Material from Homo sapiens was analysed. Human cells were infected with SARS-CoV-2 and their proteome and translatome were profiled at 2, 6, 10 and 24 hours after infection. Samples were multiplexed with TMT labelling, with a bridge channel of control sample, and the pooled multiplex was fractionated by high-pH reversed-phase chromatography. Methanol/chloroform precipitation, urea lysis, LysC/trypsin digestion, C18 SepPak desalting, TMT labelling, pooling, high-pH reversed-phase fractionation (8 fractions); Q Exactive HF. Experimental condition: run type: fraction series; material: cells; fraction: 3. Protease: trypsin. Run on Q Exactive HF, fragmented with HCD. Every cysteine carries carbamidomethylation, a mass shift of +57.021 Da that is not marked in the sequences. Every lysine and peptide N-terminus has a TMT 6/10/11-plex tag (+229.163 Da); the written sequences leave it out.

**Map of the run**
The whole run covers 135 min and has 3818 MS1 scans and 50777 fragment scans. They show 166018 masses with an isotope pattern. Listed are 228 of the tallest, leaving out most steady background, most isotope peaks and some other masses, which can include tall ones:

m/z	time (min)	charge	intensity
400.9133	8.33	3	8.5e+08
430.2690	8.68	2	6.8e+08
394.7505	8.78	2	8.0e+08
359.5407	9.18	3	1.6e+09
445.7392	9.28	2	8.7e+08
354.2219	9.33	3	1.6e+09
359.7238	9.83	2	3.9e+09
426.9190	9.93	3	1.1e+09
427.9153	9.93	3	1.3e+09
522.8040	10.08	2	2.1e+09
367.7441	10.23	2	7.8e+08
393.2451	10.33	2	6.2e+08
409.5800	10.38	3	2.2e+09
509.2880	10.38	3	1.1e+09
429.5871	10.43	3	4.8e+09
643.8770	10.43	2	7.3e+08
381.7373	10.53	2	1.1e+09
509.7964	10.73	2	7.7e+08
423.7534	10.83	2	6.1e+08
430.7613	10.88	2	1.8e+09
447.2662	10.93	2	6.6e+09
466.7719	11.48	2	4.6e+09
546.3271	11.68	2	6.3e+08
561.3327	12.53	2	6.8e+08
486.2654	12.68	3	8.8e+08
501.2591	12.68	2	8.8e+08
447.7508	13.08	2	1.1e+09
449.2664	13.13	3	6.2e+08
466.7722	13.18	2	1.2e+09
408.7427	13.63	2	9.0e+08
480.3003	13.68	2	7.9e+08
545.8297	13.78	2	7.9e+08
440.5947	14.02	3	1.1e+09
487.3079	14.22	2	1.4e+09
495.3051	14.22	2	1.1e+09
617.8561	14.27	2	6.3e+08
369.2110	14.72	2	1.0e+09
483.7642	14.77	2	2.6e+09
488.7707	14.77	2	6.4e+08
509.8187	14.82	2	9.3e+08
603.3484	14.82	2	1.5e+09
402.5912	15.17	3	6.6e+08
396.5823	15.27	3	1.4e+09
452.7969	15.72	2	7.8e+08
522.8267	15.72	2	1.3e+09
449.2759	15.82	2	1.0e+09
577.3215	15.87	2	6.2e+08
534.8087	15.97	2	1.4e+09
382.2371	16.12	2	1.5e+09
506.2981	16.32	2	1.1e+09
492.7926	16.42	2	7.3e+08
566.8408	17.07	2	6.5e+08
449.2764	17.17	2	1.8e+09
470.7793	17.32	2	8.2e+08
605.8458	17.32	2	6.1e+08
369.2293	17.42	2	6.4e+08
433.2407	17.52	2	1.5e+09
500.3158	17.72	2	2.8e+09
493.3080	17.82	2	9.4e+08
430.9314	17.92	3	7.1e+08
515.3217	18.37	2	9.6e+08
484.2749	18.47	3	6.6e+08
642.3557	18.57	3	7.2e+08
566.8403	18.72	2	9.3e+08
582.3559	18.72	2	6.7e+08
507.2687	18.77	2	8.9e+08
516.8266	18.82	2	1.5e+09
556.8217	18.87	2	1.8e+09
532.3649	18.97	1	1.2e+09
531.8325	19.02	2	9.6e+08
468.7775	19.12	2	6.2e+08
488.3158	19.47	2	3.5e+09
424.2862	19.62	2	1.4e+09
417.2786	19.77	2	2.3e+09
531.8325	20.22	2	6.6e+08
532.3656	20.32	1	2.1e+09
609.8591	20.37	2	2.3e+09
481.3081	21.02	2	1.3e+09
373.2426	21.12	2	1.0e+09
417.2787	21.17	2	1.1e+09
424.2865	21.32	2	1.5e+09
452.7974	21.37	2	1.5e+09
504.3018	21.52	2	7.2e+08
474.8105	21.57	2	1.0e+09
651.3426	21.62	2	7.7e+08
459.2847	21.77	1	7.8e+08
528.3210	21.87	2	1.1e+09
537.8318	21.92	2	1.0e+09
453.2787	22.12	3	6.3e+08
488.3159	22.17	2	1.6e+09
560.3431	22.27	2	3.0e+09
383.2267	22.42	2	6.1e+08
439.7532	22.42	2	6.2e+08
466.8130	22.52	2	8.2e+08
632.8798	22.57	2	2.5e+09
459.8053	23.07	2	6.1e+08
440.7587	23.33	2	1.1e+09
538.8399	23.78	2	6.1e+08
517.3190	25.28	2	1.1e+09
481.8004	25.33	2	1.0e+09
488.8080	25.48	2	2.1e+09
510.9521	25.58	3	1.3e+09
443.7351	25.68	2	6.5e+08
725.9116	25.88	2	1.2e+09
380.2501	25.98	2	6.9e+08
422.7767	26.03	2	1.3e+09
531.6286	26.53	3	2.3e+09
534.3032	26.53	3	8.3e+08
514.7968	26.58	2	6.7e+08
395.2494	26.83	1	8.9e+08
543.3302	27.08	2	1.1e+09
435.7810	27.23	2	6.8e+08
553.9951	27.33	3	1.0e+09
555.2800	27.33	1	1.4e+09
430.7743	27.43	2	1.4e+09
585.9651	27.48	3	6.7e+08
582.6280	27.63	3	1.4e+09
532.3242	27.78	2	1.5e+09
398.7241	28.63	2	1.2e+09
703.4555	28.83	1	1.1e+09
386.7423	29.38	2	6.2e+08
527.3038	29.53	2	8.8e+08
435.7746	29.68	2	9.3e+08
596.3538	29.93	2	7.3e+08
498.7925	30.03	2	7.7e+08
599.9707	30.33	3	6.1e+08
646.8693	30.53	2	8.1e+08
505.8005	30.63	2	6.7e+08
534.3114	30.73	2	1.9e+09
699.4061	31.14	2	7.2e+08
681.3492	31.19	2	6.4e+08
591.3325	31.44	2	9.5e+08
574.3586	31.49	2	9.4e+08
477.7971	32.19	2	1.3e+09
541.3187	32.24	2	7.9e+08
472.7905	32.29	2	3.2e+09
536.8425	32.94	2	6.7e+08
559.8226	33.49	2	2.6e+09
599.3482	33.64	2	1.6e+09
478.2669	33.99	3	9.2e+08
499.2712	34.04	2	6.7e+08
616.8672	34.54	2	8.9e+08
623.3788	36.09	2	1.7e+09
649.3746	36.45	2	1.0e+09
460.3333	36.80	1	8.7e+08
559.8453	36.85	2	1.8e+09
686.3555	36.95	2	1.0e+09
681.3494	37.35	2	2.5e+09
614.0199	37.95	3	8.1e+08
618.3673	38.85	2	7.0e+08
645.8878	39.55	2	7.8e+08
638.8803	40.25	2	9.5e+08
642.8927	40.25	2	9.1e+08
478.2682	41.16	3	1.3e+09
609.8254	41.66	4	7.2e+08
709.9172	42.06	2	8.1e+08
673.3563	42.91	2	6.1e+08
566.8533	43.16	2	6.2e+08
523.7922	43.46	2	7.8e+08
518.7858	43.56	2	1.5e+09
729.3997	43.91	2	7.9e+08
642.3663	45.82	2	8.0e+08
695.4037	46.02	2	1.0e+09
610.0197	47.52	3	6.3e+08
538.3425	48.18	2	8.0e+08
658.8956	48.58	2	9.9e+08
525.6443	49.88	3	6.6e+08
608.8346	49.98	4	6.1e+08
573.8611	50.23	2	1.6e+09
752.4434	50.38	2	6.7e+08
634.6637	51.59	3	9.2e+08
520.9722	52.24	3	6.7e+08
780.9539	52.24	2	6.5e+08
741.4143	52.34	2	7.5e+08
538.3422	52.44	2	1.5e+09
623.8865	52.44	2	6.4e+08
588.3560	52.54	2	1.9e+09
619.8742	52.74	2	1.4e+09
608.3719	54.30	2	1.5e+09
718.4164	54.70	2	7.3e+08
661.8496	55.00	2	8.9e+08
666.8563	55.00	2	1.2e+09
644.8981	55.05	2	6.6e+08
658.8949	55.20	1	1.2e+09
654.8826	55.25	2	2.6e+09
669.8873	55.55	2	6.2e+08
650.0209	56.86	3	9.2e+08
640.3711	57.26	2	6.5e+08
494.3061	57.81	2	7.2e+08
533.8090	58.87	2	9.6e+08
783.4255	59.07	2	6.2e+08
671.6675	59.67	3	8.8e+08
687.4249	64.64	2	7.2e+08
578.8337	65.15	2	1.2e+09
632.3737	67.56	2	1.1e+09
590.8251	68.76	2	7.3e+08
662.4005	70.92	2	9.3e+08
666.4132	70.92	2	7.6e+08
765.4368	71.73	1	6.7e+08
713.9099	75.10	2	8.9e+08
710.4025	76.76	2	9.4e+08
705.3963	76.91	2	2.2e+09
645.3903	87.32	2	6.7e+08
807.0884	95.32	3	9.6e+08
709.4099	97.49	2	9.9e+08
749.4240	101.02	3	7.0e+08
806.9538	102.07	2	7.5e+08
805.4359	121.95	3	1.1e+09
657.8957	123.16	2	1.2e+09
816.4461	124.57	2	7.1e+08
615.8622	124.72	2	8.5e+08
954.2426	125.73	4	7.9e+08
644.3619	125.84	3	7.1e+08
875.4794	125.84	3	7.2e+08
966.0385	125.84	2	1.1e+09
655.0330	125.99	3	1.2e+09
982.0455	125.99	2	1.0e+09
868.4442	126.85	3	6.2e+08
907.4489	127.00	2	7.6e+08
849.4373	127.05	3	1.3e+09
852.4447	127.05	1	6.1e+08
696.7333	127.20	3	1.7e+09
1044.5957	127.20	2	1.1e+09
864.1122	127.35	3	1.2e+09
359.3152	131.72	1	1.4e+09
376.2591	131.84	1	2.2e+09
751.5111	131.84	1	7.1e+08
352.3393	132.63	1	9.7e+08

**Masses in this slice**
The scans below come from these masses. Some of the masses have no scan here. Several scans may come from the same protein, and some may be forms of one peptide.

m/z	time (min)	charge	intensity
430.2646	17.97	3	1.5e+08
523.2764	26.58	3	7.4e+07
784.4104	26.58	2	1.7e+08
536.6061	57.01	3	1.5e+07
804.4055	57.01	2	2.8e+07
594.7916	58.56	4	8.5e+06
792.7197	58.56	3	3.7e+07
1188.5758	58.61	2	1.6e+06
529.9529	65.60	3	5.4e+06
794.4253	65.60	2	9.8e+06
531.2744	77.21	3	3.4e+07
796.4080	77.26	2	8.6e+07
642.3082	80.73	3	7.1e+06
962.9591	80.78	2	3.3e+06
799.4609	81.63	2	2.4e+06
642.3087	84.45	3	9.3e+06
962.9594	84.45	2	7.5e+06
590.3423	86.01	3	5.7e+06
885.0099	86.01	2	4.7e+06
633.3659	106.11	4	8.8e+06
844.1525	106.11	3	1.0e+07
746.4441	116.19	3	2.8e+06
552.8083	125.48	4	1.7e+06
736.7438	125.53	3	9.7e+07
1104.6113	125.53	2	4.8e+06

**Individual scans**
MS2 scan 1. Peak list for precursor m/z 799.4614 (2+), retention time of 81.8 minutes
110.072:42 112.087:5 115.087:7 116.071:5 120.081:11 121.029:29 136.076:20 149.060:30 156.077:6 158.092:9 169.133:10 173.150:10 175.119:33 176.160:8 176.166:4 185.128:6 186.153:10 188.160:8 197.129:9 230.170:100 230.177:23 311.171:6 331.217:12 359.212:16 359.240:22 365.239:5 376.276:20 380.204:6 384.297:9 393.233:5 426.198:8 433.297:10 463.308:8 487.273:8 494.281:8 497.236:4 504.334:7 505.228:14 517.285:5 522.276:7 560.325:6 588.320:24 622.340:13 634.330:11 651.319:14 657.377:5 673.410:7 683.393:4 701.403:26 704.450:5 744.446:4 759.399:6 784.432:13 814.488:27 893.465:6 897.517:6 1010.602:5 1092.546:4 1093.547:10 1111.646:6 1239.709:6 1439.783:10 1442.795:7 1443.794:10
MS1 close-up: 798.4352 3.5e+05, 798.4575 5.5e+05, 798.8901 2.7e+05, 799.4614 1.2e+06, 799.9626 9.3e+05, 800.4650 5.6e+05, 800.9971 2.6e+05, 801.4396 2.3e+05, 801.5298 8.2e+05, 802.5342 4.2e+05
Annotation: 175.119: y1, 359.240: y3, 784.432: y7, 897.517: y8, 1111.646: y10, 1239.709: y11, 359.212: b1, 487.273: b2, 588.320: b3, 701.403: b4, 814.488: b5, 1010.602: b7, 158.092: y1-NH3, 683.393: b4-H2O, 331.217: a1, 560.325: a3, 673.410: a4, 311.171: int(PVN), 426.198: int(PVND), 497.236: int(PVNDA), 112.087: imm(R-NH3), 230.170: whole tag
Candidate: EQTLLPVNDALR (secure)
From: Phosphatidylinositol-3,5-bisphosphate 3-phosphatase MTMR6 (MTMR6, Q9Y217)

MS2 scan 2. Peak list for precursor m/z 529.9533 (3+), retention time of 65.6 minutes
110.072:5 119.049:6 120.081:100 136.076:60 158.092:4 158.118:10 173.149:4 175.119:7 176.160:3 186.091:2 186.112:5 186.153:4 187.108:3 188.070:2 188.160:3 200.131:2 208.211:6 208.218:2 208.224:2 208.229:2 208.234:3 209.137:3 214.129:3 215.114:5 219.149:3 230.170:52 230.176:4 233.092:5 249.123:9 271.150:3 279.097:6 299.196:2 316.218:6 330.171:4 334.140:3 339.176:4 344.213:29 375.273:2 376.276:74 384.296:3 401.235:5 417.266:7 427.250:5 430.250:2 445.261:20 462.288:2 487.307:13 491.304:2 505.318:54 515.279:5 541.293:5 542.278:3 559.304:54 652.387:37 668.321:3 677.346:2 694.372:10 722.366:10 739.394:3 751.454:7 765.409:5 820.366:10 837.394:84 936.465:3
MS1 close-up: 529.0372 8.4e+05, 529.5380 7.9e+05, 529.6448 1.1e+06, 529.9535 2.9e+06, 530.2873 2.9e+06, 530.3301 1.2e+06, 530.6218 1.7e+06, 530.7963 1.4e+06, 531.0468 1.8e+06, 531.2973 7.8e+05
Annotation: 376.276: y1, 505.318: y2, 652.387: y3, 751.454: y4, 515.279: y6++, 344.213: b1, 445.261: b2, 559.304: b3, 722.366: b4, 837.394: b5, 936.465: b6, 487.307: y2-H2O, 427.250: b2-H2O, 541.293: b3-H2O, 542.278: b3-NH3, 820.366: b5-NH3, 316.218: a1, 417.266: a2, 694.372: a4, 279.097: int(YD), 120.081: imm(F), 136.076: imm(Y), 230.170: whole tag
Candidate: NTNYDVFEK (secure)
From: Small ribosomal subunit protein uS15m (MRPS15, P82914)

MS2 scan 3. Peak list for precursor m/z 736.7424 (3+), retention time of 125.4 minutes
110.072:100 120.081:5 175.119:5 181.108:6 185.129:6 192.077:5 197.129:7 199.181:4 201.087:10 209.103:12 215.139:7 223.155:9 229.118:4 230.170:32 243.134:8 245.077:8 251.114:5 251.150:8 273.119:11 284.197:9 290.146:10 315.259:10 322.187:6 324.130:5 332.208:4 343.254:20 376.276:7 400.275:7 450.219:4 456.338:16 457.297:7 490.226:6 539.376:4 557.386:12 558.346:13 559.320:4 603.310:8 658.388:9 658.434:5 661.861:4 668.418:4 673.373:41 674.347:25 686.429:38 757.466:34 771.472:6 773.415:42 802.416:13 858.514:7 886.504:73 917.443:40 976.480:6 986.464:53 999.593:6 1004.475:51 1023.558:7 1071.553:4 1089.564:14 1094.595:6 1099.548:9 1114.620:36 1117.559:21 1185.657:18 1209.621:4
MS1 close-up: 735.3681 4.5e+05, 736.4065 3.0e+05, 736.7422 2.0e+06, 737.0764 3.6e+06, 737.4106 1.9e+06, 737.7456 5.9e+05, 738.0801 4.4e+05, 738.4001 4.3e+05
Annotation: 290.146: y2, 490.226: y4, 603.310: y5, 674.347: y6, 773.415: y7, 1023.558: y9, 1094.595: y10, 1209.621: y11, 343.254: b1, 456.338: b2, 557.386: b3, 686.429: b4, 757.466: b5, 886.504: b6, 999.593: b7, 1114.620: b8, 1185.657: b9, 661.861: b10++, 273.119: y2-NH3, 539.376: b3-H2O, 668.418: b4-H2O, 315.259: a1, 658.434: a4, 858.514: a6, 181.108: int(AH-CO), 185.129: int(AL), 197.129: int(LT-H2O), 201.087: int(EA), 209.103: int(AH), 215.139: int(LT), 223.155: int(HL-CO), 229.118: int(ID), 243.134: int(EI), 251.150: int(HL), 284.197: int(LVA), 322.187: int(AHL), 324.130: int(DAH), 110.072: imm(H), 230.170: whole tag
Candidate: ILTEAEIDAHLVALAERD (secure)
From: Proteasome subunit alpha type-6 (PSMA6, P60900)

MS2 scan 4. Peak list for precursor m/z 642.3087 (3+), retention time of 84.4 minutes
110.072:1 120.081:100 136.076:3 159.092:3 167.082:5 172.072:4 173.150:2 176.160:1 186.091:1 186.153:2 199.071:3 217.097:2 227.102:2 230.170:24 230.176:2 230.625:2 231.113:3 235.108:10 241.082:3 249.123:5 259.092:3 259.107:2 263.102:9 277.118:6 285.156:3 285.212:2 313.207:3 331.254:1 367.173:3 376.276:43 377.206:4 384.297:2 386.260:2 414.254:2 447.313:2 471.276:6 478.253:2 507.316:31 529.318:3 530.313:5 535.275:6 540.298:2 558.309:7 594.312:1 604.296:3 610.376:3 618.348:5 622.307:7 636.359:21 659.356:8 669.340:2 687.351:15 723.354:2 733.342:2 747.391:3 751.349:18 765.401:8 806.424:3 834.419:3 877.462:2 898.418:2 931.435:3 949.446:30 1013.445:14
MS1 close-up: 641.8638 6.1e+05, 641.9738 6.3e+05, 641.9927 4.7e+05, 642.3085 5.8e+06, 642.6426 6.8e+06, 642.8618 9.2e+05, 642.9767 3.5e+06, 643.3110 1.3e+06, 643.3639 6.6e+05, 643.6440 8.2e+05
Annotation: 376.276: y1, 507.316: y2, 636.359: y3, 765.401: y4, 377.206: b1, 478.253: b2, 535.275: b3, 622.307: b4, 751.349: b5, 898.418: b6, 1013.445: b7, 618.348: y3-H2O, 747.391: y4-H2O, 414.254: b2-CH4SO, 471.276: b3-CH4SO, 558.309: b4-CH4SO, 604.296: b4-H2O, 687.351: b5-CH4SO, 733.342: b5-H2O, 834.419: b6-CH4SO, 949.446: b7-CH4SO, 594.312: a4, 723.354: a5, 235.108: int(FD-CO), 241.082: int(EE-H2O), 249.123: int(EF-CO), 259.092: int(EE), 259.107: int(EF-H2O), 263.102: int(FD), 277.118: int(EF), 120.081: imm(F), 230.170: whole tag
Candidate: M(ox)TGSEFDFEEMK (secure)
From: Rab GDP dissociation inhibitor beta (GDI2, P50395)

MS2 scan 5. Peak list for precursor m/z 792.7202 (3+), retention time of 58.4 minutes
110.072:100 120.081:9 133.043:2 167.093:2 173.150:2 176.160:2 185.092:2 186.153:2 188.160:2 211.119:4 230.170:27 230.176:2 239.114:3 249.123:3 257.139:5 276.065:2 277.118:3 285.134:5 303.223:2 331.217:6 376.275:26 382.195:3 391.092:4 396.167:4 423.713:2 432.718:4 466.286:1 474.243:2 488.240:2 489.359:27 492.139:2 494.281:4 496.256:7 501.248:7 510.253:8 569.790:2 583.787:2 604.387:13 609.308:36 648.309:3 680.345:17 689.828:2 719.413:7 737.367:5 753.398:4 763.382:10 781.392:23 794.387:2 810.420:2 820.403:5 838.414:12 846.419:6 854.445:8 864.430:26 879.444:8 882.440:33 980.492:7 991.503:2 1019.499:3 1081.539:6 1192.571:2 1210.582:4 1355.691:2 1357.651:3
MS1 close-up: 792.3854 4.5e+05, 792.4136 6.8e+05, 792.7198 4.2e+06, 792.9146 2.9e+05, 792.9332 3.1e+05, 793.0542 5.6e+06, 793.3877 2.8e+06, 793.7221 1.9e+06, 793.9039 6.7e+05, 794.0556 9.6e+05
Annotation: 376.275: y1, 489.359: y2, 604.387: y3, 719.413: y4, 879.444: y5, 980.492: y6, 1081.539: y7, 1210.582: y8, 1357.651: y9, 331.217: b1, 494.281: b2, 609.308: b3, 680.345: b4, 781.392: b5, 882.440: b6, 1019.499: b7, 510.253: b7++, 583.787: b8++, 648.309: b9++, 1192.571: y8-H2O, 763.382: b5-H2O, 864.430: b6-H2O, 501.248: b7-H2O++, 689.828: b10-H2O++, 303.223: a1, 466.286: a2, 753.398: a5, 854.445: a6, 991.503: a7, 211.119: int(TH-CO), 239.114: int(TH), 249.123: int(FE-CO), 257.139: int(HF-CO), 276.065: int(CD), 277.118: int(FE), 285.134: int(HF), 391.092: int(CDD), 492.139: int(TCDD), 110.072: imm(H), 120.081: imm(F), 133.043: imm(C(cam)), 230.170: whole tag
Candidate: TYDATTHFETTCDDIK (secure)
From: Rab GDP dissociation inhibitor beta (GDI2, P50395)

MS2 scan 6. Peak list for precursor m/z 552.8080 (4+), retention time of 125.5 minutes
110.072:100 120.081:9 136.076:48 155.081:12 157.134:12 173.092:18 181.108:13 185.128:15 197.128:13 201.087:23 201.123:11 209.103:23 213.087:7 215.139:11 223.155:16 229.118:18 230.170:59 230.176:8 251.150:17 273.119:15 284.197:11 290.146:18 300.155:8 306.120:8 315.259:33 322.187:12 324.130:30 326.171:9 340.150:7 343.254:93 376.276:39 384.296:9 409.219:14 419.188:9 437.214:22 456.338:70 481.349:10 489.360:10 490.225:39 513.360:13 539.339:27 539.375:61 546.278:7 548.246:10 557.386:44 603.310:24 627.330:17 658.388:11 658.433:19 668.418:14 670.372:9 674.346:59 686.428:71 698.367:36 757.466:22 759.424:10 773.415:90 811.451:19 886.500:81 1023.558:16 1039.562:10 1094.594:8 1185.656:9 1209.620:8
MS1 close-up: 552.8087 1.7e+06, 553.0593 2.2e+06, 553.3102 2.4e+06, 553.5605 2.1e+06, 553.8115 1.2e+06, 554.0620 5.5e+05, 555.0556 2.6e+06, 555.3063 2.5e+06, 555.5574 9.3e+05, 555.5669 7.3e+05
The same neutral mass as scan 3, in a different charge state and at about the same time. The peaks in common include scan 3's y2, y4, y5, y6, y7, y9, y10 and y11.
Annotation: 290.146: y2, 419.188: y3, 490.225: y4, 603.310: y5, 674.346: y6, 773.415: y7, 1023.558: y9, 1094.594: y10, 1209.620: y11, 343.254: b1, 456.338: b2, 557.386: b3, 686.428: b4, 757.466: b5, 886.500: b6, 1185.656: b9, 273.119: y2-NH3, 539.375: b3-H2O, 668.418: b4-H2O, 315.259: a1, 658.433: a4, 157.134: int(AL-CO), 173.092: int(EA-CO), 181.108: int(AH-CO), 185.128: int(AL), 197.128: int(LT-H2O), 201.087: int(EA), 201.123: int(ID-CO), 209.103: int(AH), 215.139: int(LT), 223.155: int(HL-CO), 229.118: int(ID), 251.150: int(HL), 284.197: int(LVA), 300.155: int(IDA), 322.187: int(AHL), 324.130: int(DAH), 437.214: int(IDAH), 110.072: imm(H), 230.170: whole tag
Candidate: ILTEAEIDAHLVALAERD (secure)
From: Proteasome subunit alpha type-6 (PSMA6, P60900)

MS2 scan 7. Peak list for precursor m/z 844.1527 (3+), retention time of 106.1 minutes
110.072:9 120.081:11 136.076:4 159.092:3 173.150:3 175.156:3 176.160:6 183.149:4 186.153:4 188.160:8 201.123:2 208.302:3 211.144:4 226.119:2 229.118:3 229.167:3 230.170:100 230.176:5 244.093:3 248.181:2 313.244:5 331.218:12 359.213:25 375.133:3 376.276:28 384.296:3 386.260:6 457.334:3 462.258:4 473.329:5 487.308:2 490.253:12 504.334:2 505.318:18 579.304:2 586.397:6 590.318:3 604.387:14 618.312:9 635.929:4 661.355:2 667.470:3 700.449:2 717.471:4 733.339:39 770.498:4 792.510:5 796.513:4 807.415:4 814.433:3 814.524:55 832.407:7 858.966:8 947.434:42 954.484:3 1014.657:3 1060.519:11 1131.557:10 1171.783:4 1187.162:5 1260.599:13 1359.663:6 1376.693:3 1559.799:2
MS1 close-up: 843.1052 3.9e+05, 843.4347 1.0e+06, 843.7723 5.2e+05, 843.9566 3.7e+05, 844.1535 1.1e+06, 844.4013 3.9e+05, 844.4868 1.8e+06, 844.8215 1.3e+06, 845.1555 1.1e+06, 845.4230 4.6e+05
Annotation: 376.276: y1, 505.318: y2, 604.387: y3, 717.471: y4, 814.524: y5, 1171.783: y6, 586.397: y6++, 635.929: y7++, 700.449: y8++, 792.510: y10++, 359.213: b1, 490.253: b2, 618.312: b3, 733.339: b4, 832.407: b5, 947.434: b6, 1060.519: b7, 1131.557: b8, 1260.599: b9, 1359.663: b10, 858.966: b11++, 487.308: y2-H2O, 796.513: y5-H2O, 331.218: a1, 462.258: a2, 590.318: a3, 183.149: int(PL-CO), 201.123: int(DL-CO), 211.144: int(PL), 229.118: int(DL), 244.093: int(QD), 375.133: int(MQD), 457.334: int(VK), 667.470: int(VKPL), 230.170: whole tag
Candidate: EMQDVDLAEVKPLVEK (secure)
From: Protein NDRG1 (NDRG1, Q92597)

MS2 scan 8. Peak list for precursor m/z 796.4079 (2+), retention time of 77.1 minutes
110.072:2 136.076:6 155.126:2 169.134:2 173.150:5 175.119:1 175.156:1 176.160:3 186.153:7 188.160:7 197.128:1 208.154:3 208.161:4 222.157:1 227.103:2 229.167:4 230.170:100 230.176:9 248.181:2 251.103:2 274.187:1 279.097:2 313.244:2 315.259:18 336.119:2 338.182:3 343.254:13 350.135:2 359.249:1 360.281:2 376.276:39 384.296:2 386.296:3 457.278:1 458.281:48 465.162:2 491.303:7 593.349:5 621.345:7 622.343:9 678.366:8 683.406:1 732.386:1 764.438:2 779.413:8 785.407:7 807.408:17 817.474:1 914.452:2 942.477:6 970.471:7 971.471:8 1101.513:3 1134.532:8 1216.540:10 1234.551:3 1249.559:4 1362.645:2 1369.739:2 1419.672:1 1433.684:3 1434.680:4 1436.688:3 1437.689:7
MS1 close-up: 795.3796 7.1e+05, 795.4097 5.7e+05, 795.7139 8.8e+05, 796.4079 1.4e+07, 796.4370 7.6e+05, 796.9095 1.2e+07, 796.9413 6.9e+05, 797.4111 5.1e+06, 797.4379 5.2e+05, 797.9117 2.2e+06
Annotation: 376.276: y1, 491.303: y2, 622.343: y3, 785.407: y4, 914.452: y5, 971.471: y6, 1134.532: y7, 1249.559: y8, 343.254: b1, 458.281: b2, 621.345: b3, 678.366: b4, 807.408: b5, 970.471: b6, 1101.513: b7, 1216.540: b8, 359.249: y1-NH3, 315.259: a1, 593.349: a3, 779.413: a5, 942.477: a6, 251.103: int(DY-CO), 279.097: int(DY), 336.119: int(DYG), 350.135: int(YGE), 465.162: int(DYGE), 136.076: imm(Y), 230.170: whole tag
Candidate: IDYGEYMDK (secure)
From: Single-stranded DNA-binding protein, mitochondrial (SSBP1, Q04837)

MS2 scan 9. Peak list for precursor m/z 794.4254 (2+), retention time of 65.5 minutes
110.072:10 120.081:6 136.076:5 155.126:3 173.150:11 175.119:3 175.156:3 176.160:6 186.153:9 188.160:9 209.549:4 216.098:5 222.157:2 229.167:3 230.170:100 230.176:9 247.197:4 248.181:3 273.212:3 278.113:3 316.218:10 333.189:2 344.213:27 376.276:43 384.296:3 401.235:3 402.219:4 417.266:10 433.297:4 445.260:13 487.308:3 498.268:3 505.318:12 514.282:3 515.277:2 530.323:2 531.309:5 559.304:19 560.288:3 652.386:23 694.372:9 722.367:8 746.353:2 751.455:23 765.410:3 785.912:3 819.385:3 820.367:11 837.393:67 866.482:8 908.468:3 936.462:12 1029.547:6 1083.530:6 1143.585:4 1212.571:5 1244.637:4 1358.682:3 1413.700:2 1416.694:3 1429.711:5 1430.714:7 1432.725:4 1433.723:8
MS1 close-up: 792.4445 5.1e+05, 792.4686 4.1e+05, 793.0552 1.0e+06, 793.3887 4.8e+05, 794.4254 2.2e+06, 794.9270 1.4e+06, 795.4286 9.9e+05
The same neutral mass as scan 2, at another charge and at about the same time. The peaks in common include that scan's b4, b5, b6, y1, y2, y3, y4 and y6++.
Annotation: 376.276: y1, 505.318: y2, 652.386: y3, 751.455: y4, 866.482: y5, 1029.547: y6, 515.277: y6++, 1143.585: y7, 1244.637: y8, 344.213: b1, 445.260: b2, 559.304: b3, 722.367: b4, 837.393: b5, 936.462: b6, 1083.530: b7, 1212.571: b8, 487.308: y2-H2O, 819.385: b5-H2O, 820.367: b5-NH3, 316.218: a1, 417.266: a2, 531.309: a3, 694.372: a4, 908.468: a6, 785.912: parent-NH3++, 216.098: int(TN), 278.113: int(NY), 120.081: imm(F), 136.076: imm(Y), 230.170: whole tag
Candidate: NTNYDVFEK (secure)
From: Small ribosomal subunit protein uS15m (MRPS15, P82914)

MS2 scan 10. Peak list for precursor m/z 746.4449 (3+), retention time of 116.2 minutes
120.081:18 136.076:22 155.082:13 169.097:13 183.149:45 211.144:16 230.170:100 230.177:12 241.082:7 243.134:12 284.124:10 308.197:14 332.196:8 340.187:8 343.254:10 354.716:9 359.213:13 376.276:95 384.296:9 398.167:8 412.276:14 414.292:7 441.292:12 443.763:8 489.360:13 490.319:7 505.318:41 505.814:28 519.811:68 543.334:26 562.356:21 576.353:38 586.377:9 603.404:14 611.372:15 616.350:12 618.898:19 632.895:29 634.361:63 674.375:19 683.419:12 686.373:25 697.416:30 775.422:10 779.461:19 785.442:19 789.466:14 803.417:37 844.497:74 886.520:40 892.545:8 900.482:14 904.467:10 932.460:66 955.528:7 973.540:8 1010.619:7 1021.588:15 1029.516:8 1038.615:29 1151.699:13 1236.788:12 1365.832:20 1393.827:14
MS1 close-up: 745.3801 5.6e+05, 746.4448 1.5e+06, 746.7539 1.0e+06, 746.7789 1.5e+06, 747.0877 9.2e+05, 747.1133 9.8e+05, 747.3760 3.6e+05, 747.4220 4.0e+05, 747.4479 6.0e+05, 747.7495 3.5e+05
Annotation: 376.276: y1, 505.318: y2, 634.361: y3, 844.497: y5, 973.540: y6, 359.213: b1, 1038.615: b7, 519.811: b7++, 1151.699: b8, 576.353: b8++, 632.895: b9++, 1393.827: b10, 697.416: b10++, 616.350: y3-H2O, 955.528: y6-H2O, 611.372: b3-NH3, 354.716: b4-NH3++, 779.461: b5-NH3, 892.545: b6-NH3, 1021.588: b7-NH3, 1010.619: a7, 1365.832: a10, 169.097: int(PA), 183.149: int(PI-CO), 211.144: int(PI), 243.134: int(LE), 340.187: int(LEP), 230.170: whole tag
Candidate: EIRPALELLEPIEQ(deam)K (secure)
From: Rab GDP dissociation inhibitor beta (GDI2, P50395)

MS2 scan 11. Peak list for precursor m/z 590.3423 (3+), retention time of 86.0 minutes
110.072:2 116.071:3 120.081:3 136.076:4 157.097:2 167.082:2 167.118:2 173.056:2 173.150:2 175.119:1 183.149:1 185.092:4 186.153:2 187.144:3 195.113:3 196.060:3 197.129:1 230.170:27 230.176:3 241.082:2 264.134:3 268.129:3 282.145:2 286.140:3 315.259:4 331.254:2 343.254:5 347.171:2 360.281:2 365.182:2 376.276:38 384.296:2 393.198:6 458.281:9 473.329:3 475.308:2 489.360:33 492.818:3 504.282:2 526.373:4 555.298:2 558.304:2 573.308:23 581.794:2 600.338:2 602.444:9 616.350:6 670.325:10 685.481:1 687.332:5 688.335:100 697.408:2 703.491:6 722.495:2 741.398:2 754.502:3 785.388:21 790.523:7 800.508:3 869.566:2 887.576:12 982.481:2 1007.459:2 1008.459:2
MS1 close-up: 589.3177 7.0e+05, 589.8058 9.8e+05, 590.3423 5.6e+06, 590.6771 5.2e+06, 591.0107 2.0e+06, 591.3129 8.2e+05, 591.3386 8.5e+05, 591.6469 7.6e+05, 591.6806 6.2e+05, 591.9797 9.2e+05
Annotation: 376.276: y1, 489.360: y2, 602.444: y3, 703.491: y4, 790.523: y5, 887.576: y6, 492.818: y7++, 343.254: b1, 458.281: b2, 573.308: b3, 688.335: b4, 785.388: b5, 685.481: y4-H2O, 869.566: y6-H2O, 555.298: b3-H2O, 670.325: b4-H2O, 315.259: a1, 157.097: int(PS-CO), 167.082: int(PS-H2O), 167.118: int(PP-CO), 185.092: int(PS), 195.113: int(PP), 264.134: int(PPS-H2O), 268.129: int(PST-H2O), 282.145: int(PPS), 286.140: int(PST), 230.170: whole tag
Candidate: LDDDPPPSTLLK (secure)
From: Small ribosomal subunit protein uS15m (MRPS15, P82914)

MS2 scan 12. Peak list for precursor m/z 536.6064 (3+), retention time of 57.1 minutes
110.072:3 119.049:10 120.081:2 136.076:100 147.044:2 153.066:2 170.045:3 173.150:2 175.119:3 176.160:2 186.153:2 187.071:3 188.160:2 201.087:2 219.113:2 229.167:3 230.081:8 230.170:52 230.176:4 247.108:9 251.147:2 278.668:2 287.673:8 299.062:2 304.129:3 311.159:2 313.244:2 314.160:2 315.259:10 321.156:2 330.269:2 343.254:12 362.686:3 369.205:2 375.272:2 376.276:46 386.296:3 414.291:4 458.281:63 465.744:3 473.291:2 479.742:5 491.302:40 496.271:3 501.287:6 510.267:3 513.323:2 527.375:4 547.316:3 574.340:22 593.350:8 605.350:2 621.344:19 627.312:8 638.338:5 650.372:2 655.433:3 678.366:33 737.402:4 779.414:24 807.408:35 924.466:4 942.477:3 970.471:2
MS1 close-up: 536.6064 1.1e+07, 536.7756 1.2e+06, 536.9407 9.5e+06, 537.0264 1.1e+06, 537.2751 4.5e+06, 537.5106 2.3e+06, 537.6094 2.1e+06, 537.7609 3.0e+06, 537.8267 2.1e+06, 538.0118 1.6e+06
Relative to scan 8, this peptide measures about 16.00 Da heavier. Shared peaks include that scan's b1, b2, b3, b4, b5, b6, y1 and y2. Moved by the same mass: scan 8's y3 to 638.338.
Annotation: 376.276: y1, 491.302: y2, 638.338: y3, 343.254: b1, 458.281: b2, 621.344: b3, 678.366: b4, 807.408: b5, 970.471: b6, 473.291: y2-H2O, 574.340: y3-CH4SO, 311.159: y3-NH3++, 737.402: y4-CH4SO, 315.259: a1, 593.350: a3, 650.372: a4, 779.414: a5, 942.477: a6, 187.071: int(GE), 136.076: imm(Y), 230.170: whole tag
Candidate: IDYGEYM(ox)DK (secure)
From: Single-stranded DNA-binding protein, mitochondrial (SSBP1, Q04837)

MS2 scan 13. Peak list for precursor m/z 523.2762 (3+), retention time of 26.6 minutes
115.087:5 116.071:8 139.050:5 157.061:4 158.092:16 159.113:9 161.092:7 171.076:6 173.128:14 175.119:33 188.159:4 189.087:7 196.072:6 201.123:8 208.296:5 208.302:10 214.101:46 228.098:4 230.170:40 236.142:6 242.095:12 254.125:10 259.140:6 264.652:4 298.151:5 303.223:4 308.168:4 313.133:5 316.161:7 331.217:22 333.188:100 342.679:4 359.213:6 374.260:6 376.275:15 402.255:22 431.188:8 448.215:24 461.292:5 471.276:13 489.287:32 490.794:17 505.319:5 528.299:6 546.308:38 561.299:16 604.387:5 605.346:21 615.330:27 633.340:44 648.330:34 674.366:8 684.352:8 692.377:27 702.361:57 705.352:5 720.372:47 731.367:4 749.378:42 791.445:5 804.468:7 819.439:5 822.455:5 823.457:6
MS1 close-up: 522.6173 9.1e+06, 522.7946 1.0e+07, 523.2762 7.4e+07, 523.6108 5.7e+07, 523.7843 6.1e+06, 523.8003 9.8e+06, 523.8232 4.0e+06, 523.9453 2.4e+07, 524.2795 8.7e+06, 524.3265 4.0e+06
Annotation: 175.119: y1, 333.188: y3, 448.215: y4, 561.299: y5, 648.330: y6, 749.378: y7, 331.217: b1, 402.255: b2, 489.287: b3, 546.308: b4, 633.340: b5, 720.372: b6, 819.439: b7, 158.092: y1-NH3, 259.140: y2-NH3, 316.161: y3-NH3, 431.188: y4-NH3, 731.367: y7-H2O, 471.276: b3-H2O, 528.299: b4-H2O, 615.330: b5-H2O, 702.361: b6-H2O, 303.223: a1, 374.260: a2, 461.292: a3, 605.346: a5, 692.377: a6, 791.445: a7, 161.092: int(TS-CO), 171.076: int(TS-H2O), 173.128: int(VT-CO), 189.087: int(TS), 201.123: int(VT), 230.170: whole tag
Candidate: TASGSSVTSLDGTR (secure)
From: Protein NDRG1 (NDRG1, Q92597)

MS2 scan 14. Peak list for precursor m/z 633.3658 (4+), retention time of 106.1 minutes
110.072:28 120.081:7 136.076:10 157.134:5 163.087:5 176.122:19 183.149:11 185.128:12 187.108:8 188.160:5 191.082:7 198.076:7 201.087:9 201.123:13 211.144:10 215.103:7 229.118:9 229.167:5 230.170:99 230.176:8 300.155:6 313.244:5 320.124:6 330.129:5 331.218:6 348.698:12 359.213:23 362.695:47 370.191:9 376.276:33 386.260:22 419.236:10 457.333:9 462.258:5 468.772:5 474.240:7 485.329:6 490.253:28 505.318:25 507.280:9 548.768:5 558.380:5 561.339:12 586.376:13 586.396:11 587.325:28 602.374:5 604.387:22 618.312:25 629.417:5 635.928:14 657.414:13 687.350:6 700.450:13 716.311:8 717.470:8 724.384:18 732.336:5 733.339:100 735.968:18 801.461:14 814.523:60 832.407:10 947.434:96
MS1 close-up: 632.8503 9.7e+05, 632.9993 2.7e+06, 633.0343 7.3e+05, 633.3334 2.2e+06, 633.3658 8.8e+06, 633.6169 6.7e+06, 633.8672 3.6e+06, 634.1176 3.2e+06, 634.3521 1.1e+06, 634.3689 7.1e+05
The same neutral mass as scan 7, in a different charge state and at about the same time. The peaks in common include that scan's y1, y2, y3, y4, y5, y6++, y7++ and y8++.
Annotation: 376.276: y1, 505.318: y2, 604.387: y3, 717.470: y4, 814.523: y5, 586.396: y6++, 635.928: y7++, 700.450: y8++, 735.968: y9++, 359.213: b1, 490.253: b2, 618.312: b3, 733.339: b4, 832.407: b5, 947.434: b6, 586.376: y3-H2O, 716.311: b4-NH3, 331.218: a1, 462.258: a2, 157.134: int(LA-CO), 183.149: int(PL-CO), 185.128: int(LA), 187.108: int(DV-CO), 201.087: int(AE), 201.123: int(DL-CO), 211.144: int(PL), 215.103: int(DV), 229.118: int(DL), 300.155: int(DLA), 330.129: int(DVD), 457.333: int(VK), 657.414: int(AEVK), 230.170: whole tag
Candidate: EMQDVDLAEVKPLVEK (secure)
From: Protein NDRG1 (NDRG1, Q92597)

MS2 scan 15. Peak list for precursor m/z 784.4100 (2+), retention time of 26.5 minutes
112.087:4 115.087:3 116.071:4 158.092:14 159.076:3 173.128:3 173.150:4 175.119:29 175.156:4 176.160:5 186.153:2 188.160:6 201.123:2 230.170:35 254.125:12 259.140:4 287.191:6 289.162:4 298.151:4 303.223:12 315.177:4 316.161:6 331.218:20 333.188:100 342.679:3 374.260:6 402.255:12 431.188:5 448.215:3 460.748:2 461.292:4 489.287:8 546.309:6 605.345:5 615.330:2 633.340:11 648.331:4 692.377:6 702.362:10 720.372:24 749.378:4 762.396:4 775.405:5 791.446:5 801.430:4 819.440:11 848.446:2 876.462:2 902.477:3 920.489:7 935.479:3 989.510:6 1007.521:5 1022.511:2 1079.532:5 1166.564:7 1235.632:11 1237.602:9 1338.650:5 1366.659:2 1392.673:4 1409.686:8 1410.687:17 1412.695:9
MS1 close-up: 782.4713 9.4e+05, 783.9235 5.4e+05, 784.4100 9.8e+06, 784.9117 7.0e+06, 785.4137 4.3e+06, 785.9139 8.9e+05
Same neutral mass as scan 13, at another charge and at about the same time. Recurring here: that scan's b5, b6, b7, y1, y3, y4, y6 and y7.
Annotation: 175.119: y1, 333.188: y3, 448.215: y4, 648.331: y6, 749.378: y7, 848.446: y8, 935.479: y9, 1022.511: y10, 1079.532: y11, 1166.564: y12, 1237.602: y13, 331.218: b1, 402.255: b2, 489.287: b3, 546.309: b4, 633.340: b5, 720.372: b6, 819.440: b7, 920.489: b8, 1007.521: b9, 1235.632: b11, 158.092: y1-NH3, 259.140: y2-NH3, 315.177: y3-H2O, 316.161: y3-NH3, 431.188: y4-NH3, 615.330: b5-H2O, 702.362: b6-H2O, 801.430: b7-H2O, 902.477: b8-H2O, 989.510: b9-H2O, 303.223: a1, 374.260: a2, 461.292: a3, 605.345: a5, 692.377: a6, 791.446: a7, 775.405: parent-H2O++, 159.076: int(AS), 173.128: int(VT-CO), 201.123: int(VT), 112.087: imm(R-NH3), 230.170: whole tag
Candidate: TASGSSVTSLDGTR (secure)
From: Protein NDRG1 (NDRG1, Q92597)

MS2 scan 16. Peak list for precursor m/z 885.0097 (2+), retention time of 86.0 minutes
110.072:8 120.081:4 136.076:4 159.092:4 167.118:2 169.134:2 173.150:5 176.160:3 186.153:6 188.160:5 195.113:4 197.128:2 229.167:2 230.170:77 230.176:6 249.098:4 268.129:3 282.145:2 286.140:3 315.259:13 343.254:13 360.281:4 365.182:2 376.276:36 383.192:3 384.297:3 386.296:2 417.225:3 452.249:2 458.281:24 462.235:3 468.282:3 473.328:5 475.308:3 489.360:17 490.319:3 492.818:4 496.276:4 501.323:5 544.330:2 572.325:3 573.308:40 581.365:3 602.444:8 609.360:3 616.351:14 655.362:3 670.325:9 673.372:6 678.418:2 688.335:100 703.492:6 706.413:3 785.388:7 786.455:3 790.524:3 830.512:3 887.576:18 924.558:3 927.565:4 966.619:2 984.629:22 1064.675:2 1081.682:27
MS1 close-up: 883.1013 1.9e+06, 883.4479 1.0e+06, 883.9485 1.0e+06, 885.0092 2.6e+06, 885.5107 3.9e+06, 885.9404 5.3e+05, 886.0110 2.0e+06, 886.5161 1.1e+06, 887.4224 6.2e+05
The same neutral mass as scan 11, at another charge and at about the same time. Recurring here: scan 11's b5, y1, y2, y3, y4, y5, y6 and y7++.
Annotation: 376.276: y1, 489.360: y2, 602.444: y3, 703.492: y4, 790.524: y5, 887.576: y6, 984.629: y7, 492.818: y7++, 1081.682: y8, 343.254: b1, 458.281: b2, 573.308: b3, 688.335: b4, 785.388: b5, 966.619: y7-H2O, 670.325: b4-H2O, 315.259: a1, 167.118: int(PP-CO), 195.113: int(PP), 268.129: int(PST-H2O), 282.145: int(PPS), 286.140: int(PST), 383.192: int(PPST), 496.276: int(PPSTL), 609.360: int(PPSTLL), 230.170: whole tag
Candidate: LDDDPPPSTLLK (secure)
From: Small ribosomal subunit protein uS15m (MRPS15, P82914)

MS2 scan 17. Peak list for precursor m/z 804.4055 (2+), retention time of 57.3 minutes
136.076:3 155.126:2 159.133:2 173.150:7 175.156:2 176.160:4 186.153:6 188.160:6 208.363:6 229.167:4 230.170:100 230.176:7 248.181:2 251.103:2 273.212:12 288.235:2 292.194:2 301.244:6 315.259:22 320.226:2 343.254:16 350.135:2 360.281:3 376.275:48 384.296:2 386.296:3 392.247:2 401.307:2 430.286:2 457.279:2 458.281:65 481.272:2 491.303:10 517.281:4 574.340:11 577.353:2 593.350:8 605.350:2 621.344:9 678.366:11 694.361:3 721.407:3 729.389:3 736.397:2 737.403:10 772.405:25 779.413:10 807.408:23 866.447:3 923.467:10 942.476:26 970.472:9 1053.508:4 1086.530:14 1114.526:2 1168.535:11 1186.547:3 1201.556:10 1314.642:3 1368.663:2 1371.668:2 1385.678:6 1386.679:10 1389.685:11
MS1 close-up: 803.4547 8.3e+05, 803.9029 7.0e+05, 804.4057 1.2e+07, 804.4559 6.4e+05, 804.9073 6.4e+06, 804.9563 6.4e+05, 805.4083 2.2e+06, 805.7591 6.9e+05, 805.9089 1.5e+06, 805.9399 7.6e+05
Same neutral mass as scan 12, at another charge and at about the same time. Recurring here: that scan's b1, b2, b3, b4, b5, b6, y1 and y2.
Annotation: 376.275: y1, 491.303: y2, 343.254: b1, 458.281: b2, 621.344: b3, 678.366: b4, 807.408: b5, 970.472: b6, 574.340: y3-CH4SO, 737.403: y4-CH4SO, 866.447: y5-CH4SO, 923.467: y6-CH4SO, 1086.530: y7-CH4SO, 1201.556: y8-CH4SO, 1053.508: b7-CH4SO, 1168.535: b8-CH4SO, 315.259: a1, 430.286: a2, 593.350: a3, 779.413: a5, 942.476: a6, 772.405: parent-CH4SO++, 350.135: int(YGE), 136.076: imm(Y), 230.170: whole tag
Candidate: IDYGEYM(ox)DK (secure)
From: Single-stranded DNA-binding protein, mitochondrial (SSBP1, Q04837)

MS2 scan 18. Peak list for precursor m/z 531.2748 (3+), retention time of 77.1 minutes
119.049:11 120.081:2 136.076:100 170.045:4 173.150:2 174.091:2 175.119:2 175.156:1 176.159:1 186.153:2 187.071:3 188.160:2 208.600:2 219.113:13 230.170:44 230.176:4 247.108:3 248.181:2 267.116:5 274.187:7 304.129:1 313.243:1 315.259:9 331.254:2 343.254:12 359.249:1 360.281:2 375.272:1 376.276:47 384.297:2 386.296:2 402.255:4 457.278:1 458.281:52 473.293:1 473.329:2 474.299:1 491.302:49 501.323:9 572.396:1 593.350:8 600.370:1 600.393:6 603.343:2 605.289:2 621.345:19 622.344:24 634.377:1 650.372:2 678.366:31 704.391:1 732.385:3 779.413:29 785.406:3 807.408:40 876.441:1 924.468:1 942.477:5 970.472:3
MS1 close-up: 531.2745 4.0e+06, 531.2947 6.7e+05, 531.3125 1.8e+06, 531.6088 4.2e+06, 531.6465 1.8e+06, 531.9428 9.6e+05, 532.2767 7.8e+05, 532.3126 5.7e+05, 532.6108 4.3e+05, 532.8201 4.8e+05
The same neutral mass as scan 8, in a different charge state and at about the same time. Recurring here: that scan's b3, b4, b5, b6, y1, y2, y3 and y4.
Annotation: 376.276: y1, 491.302: y2, 622.344: y3, 785.406: y4, 343.254: b1, 458.281: b2, 621.345: b3, 678.366: b4, 807.408: b5, 970.472: b6, 359.249: y1-NH3, 473.293: y2-H2O, 315.259: a1, 593.350: a3, 650.372: a4, 779.413: a5, 942.477: a6, 187.071: int(GE), 136.076: imm(Y), 230.170: whole tag
Candidate: IDYGEYMDK (secure)
From: Single-stranded DNA-binding protein, mitochondrial (SSBP1, Q04837)

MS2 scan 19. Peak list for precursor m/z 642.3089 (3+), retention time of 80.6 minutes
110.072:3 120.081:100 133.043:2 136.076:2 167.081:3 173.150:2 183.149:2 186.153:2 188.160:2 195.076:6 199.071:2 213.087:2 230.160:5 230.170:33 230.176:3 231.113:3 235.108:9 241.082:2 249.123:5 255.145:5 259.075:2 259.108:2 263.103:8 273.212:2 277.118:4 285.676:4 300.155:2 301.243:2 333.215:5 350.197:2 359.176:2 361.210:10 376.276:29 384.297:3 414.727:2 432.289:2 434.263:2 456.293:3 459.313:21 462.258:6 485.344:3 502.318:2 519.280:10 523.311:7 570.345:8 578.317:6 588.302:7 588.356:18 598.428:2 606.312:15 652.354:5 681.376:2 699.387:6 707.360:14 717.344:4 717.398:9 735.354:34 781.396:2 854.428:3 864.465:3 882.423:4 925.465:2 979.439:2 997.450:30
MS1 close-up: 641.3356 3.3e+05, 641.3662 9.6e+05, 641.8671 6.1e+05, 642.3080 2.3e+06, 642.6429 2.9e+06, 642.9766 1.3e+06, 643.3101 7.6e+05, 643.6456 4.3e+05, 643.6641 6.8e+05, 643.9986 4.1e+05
Annotation: 376.276: y1, 523.311: y2, 652.354: y3, 781.396: y4, 361.210: b1, 462.258: b2, 519.280: b3, 606.312: b4, 735.354: b5, 882.423: b6, 997.450: b7, 459.313: y2-CH4SO, 588.356: y3-CH4SO, 717.398: y4-CH4SO, 864.465: y5-CH4SO, 588.302: b4-H2O, 717.344: b5-H2O, 979.439: b7-H2O, 333.215: a1, 434.263: a2, 578.317: a4, 707.360: a5, 854.428: a6, 235.108: int(FD-CO), 249.123: int(EF-CO), 259.108: int(EF-H2O), 263.103: int(FD), 277.118: int(EF), 120.081: imm(F), 230.170: whole tag
Candidate: MTGSEFDFEEM(ox)K (secure)
From: Rab GDP dissociation inhibitor beta (GDI2, P50395)

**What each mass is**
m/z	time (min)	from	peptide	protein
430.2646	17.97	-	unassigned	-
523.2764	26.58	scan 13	TASGSSVTSLDGTR	NDRG1
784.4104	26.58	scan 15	TASGSSVTSLDGTR	NDRG1
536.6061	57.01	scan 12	IDYGEYM(ox)DK	SSBP1
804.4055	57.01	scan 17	IDYGEYM(ox)DK	SSBP1
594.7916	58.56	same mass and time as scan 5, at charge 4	TYDATTHFETTCDDIK	GDI2
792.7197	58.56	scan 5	TYDATTHFETTCDDIK	GDI2
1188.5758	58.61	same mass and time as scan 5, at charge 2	TYDATTHFETTCDDIK	GDI2
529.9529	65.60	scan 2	NTNYDVFEK	MRPS15
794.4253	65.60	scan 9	NTNYDVFEK	MRPS15
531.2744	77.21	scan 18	IDYGEYMDK	SSBP1
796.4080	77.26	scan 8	IDYGEYMDK	SSBP1
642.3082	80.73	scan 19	MTGSEFDFEEM(ox)K	GDI2
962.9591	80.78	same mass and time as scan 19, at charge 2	MTGSEFDFEEM(ox)K	GDI2
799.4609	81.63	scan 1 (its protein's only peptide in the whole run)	EQTLLPVNDALR	MTMR6 (rests on one peptide)
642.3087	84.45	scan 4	M(ox)TGSEFDFEEMK	GDI2
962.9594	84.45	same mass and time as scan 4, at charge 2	M(ox)TGSEFDFEEMK	GDI2
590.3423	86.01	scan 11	LDDDPPPSTLLK	MRPS15
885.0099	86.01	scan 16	LDDDPPPSTLLK	MRPS15
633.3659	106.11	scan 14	EMQDVDLAEVKPLVEK	NDRG1
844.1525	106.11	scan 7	EMQDVDLAEVKPLVEK	NDRG1
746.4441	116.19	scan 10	EIRPALELLEPIEQ(deam)K	GDI2
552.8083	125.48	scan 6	ILTEAEIDAHLVALAERD	PSMA6
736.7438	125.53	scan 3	ILTEAEIDAHLVALAERD	PSMA6
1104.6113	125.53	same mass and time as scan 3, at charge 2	ILTEAEIDAHLVALAERD	PSMA6

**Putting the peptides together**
- Scans 2, 9, 11 and 16: 2 peptides of Small ribosomal subunit protein uS15m (MRPS15, P82914). These scans cover residues 63-74 and 172-180 of its 257 residues.
- Scans 4, 5, 10 and 19: 3 peptides of Rab GDP dissociation inhibitor beta (GDI2, P50395). These scans cover residues 365-379, 403-418 and 424-435 of its 445 residues.
- Scans 7, 13, 14 and 15: 2 peptides of Protein NDRG1 (NDRG1, Q92597). These scans cover residues 4-19 and 328-341 of its 394 residues.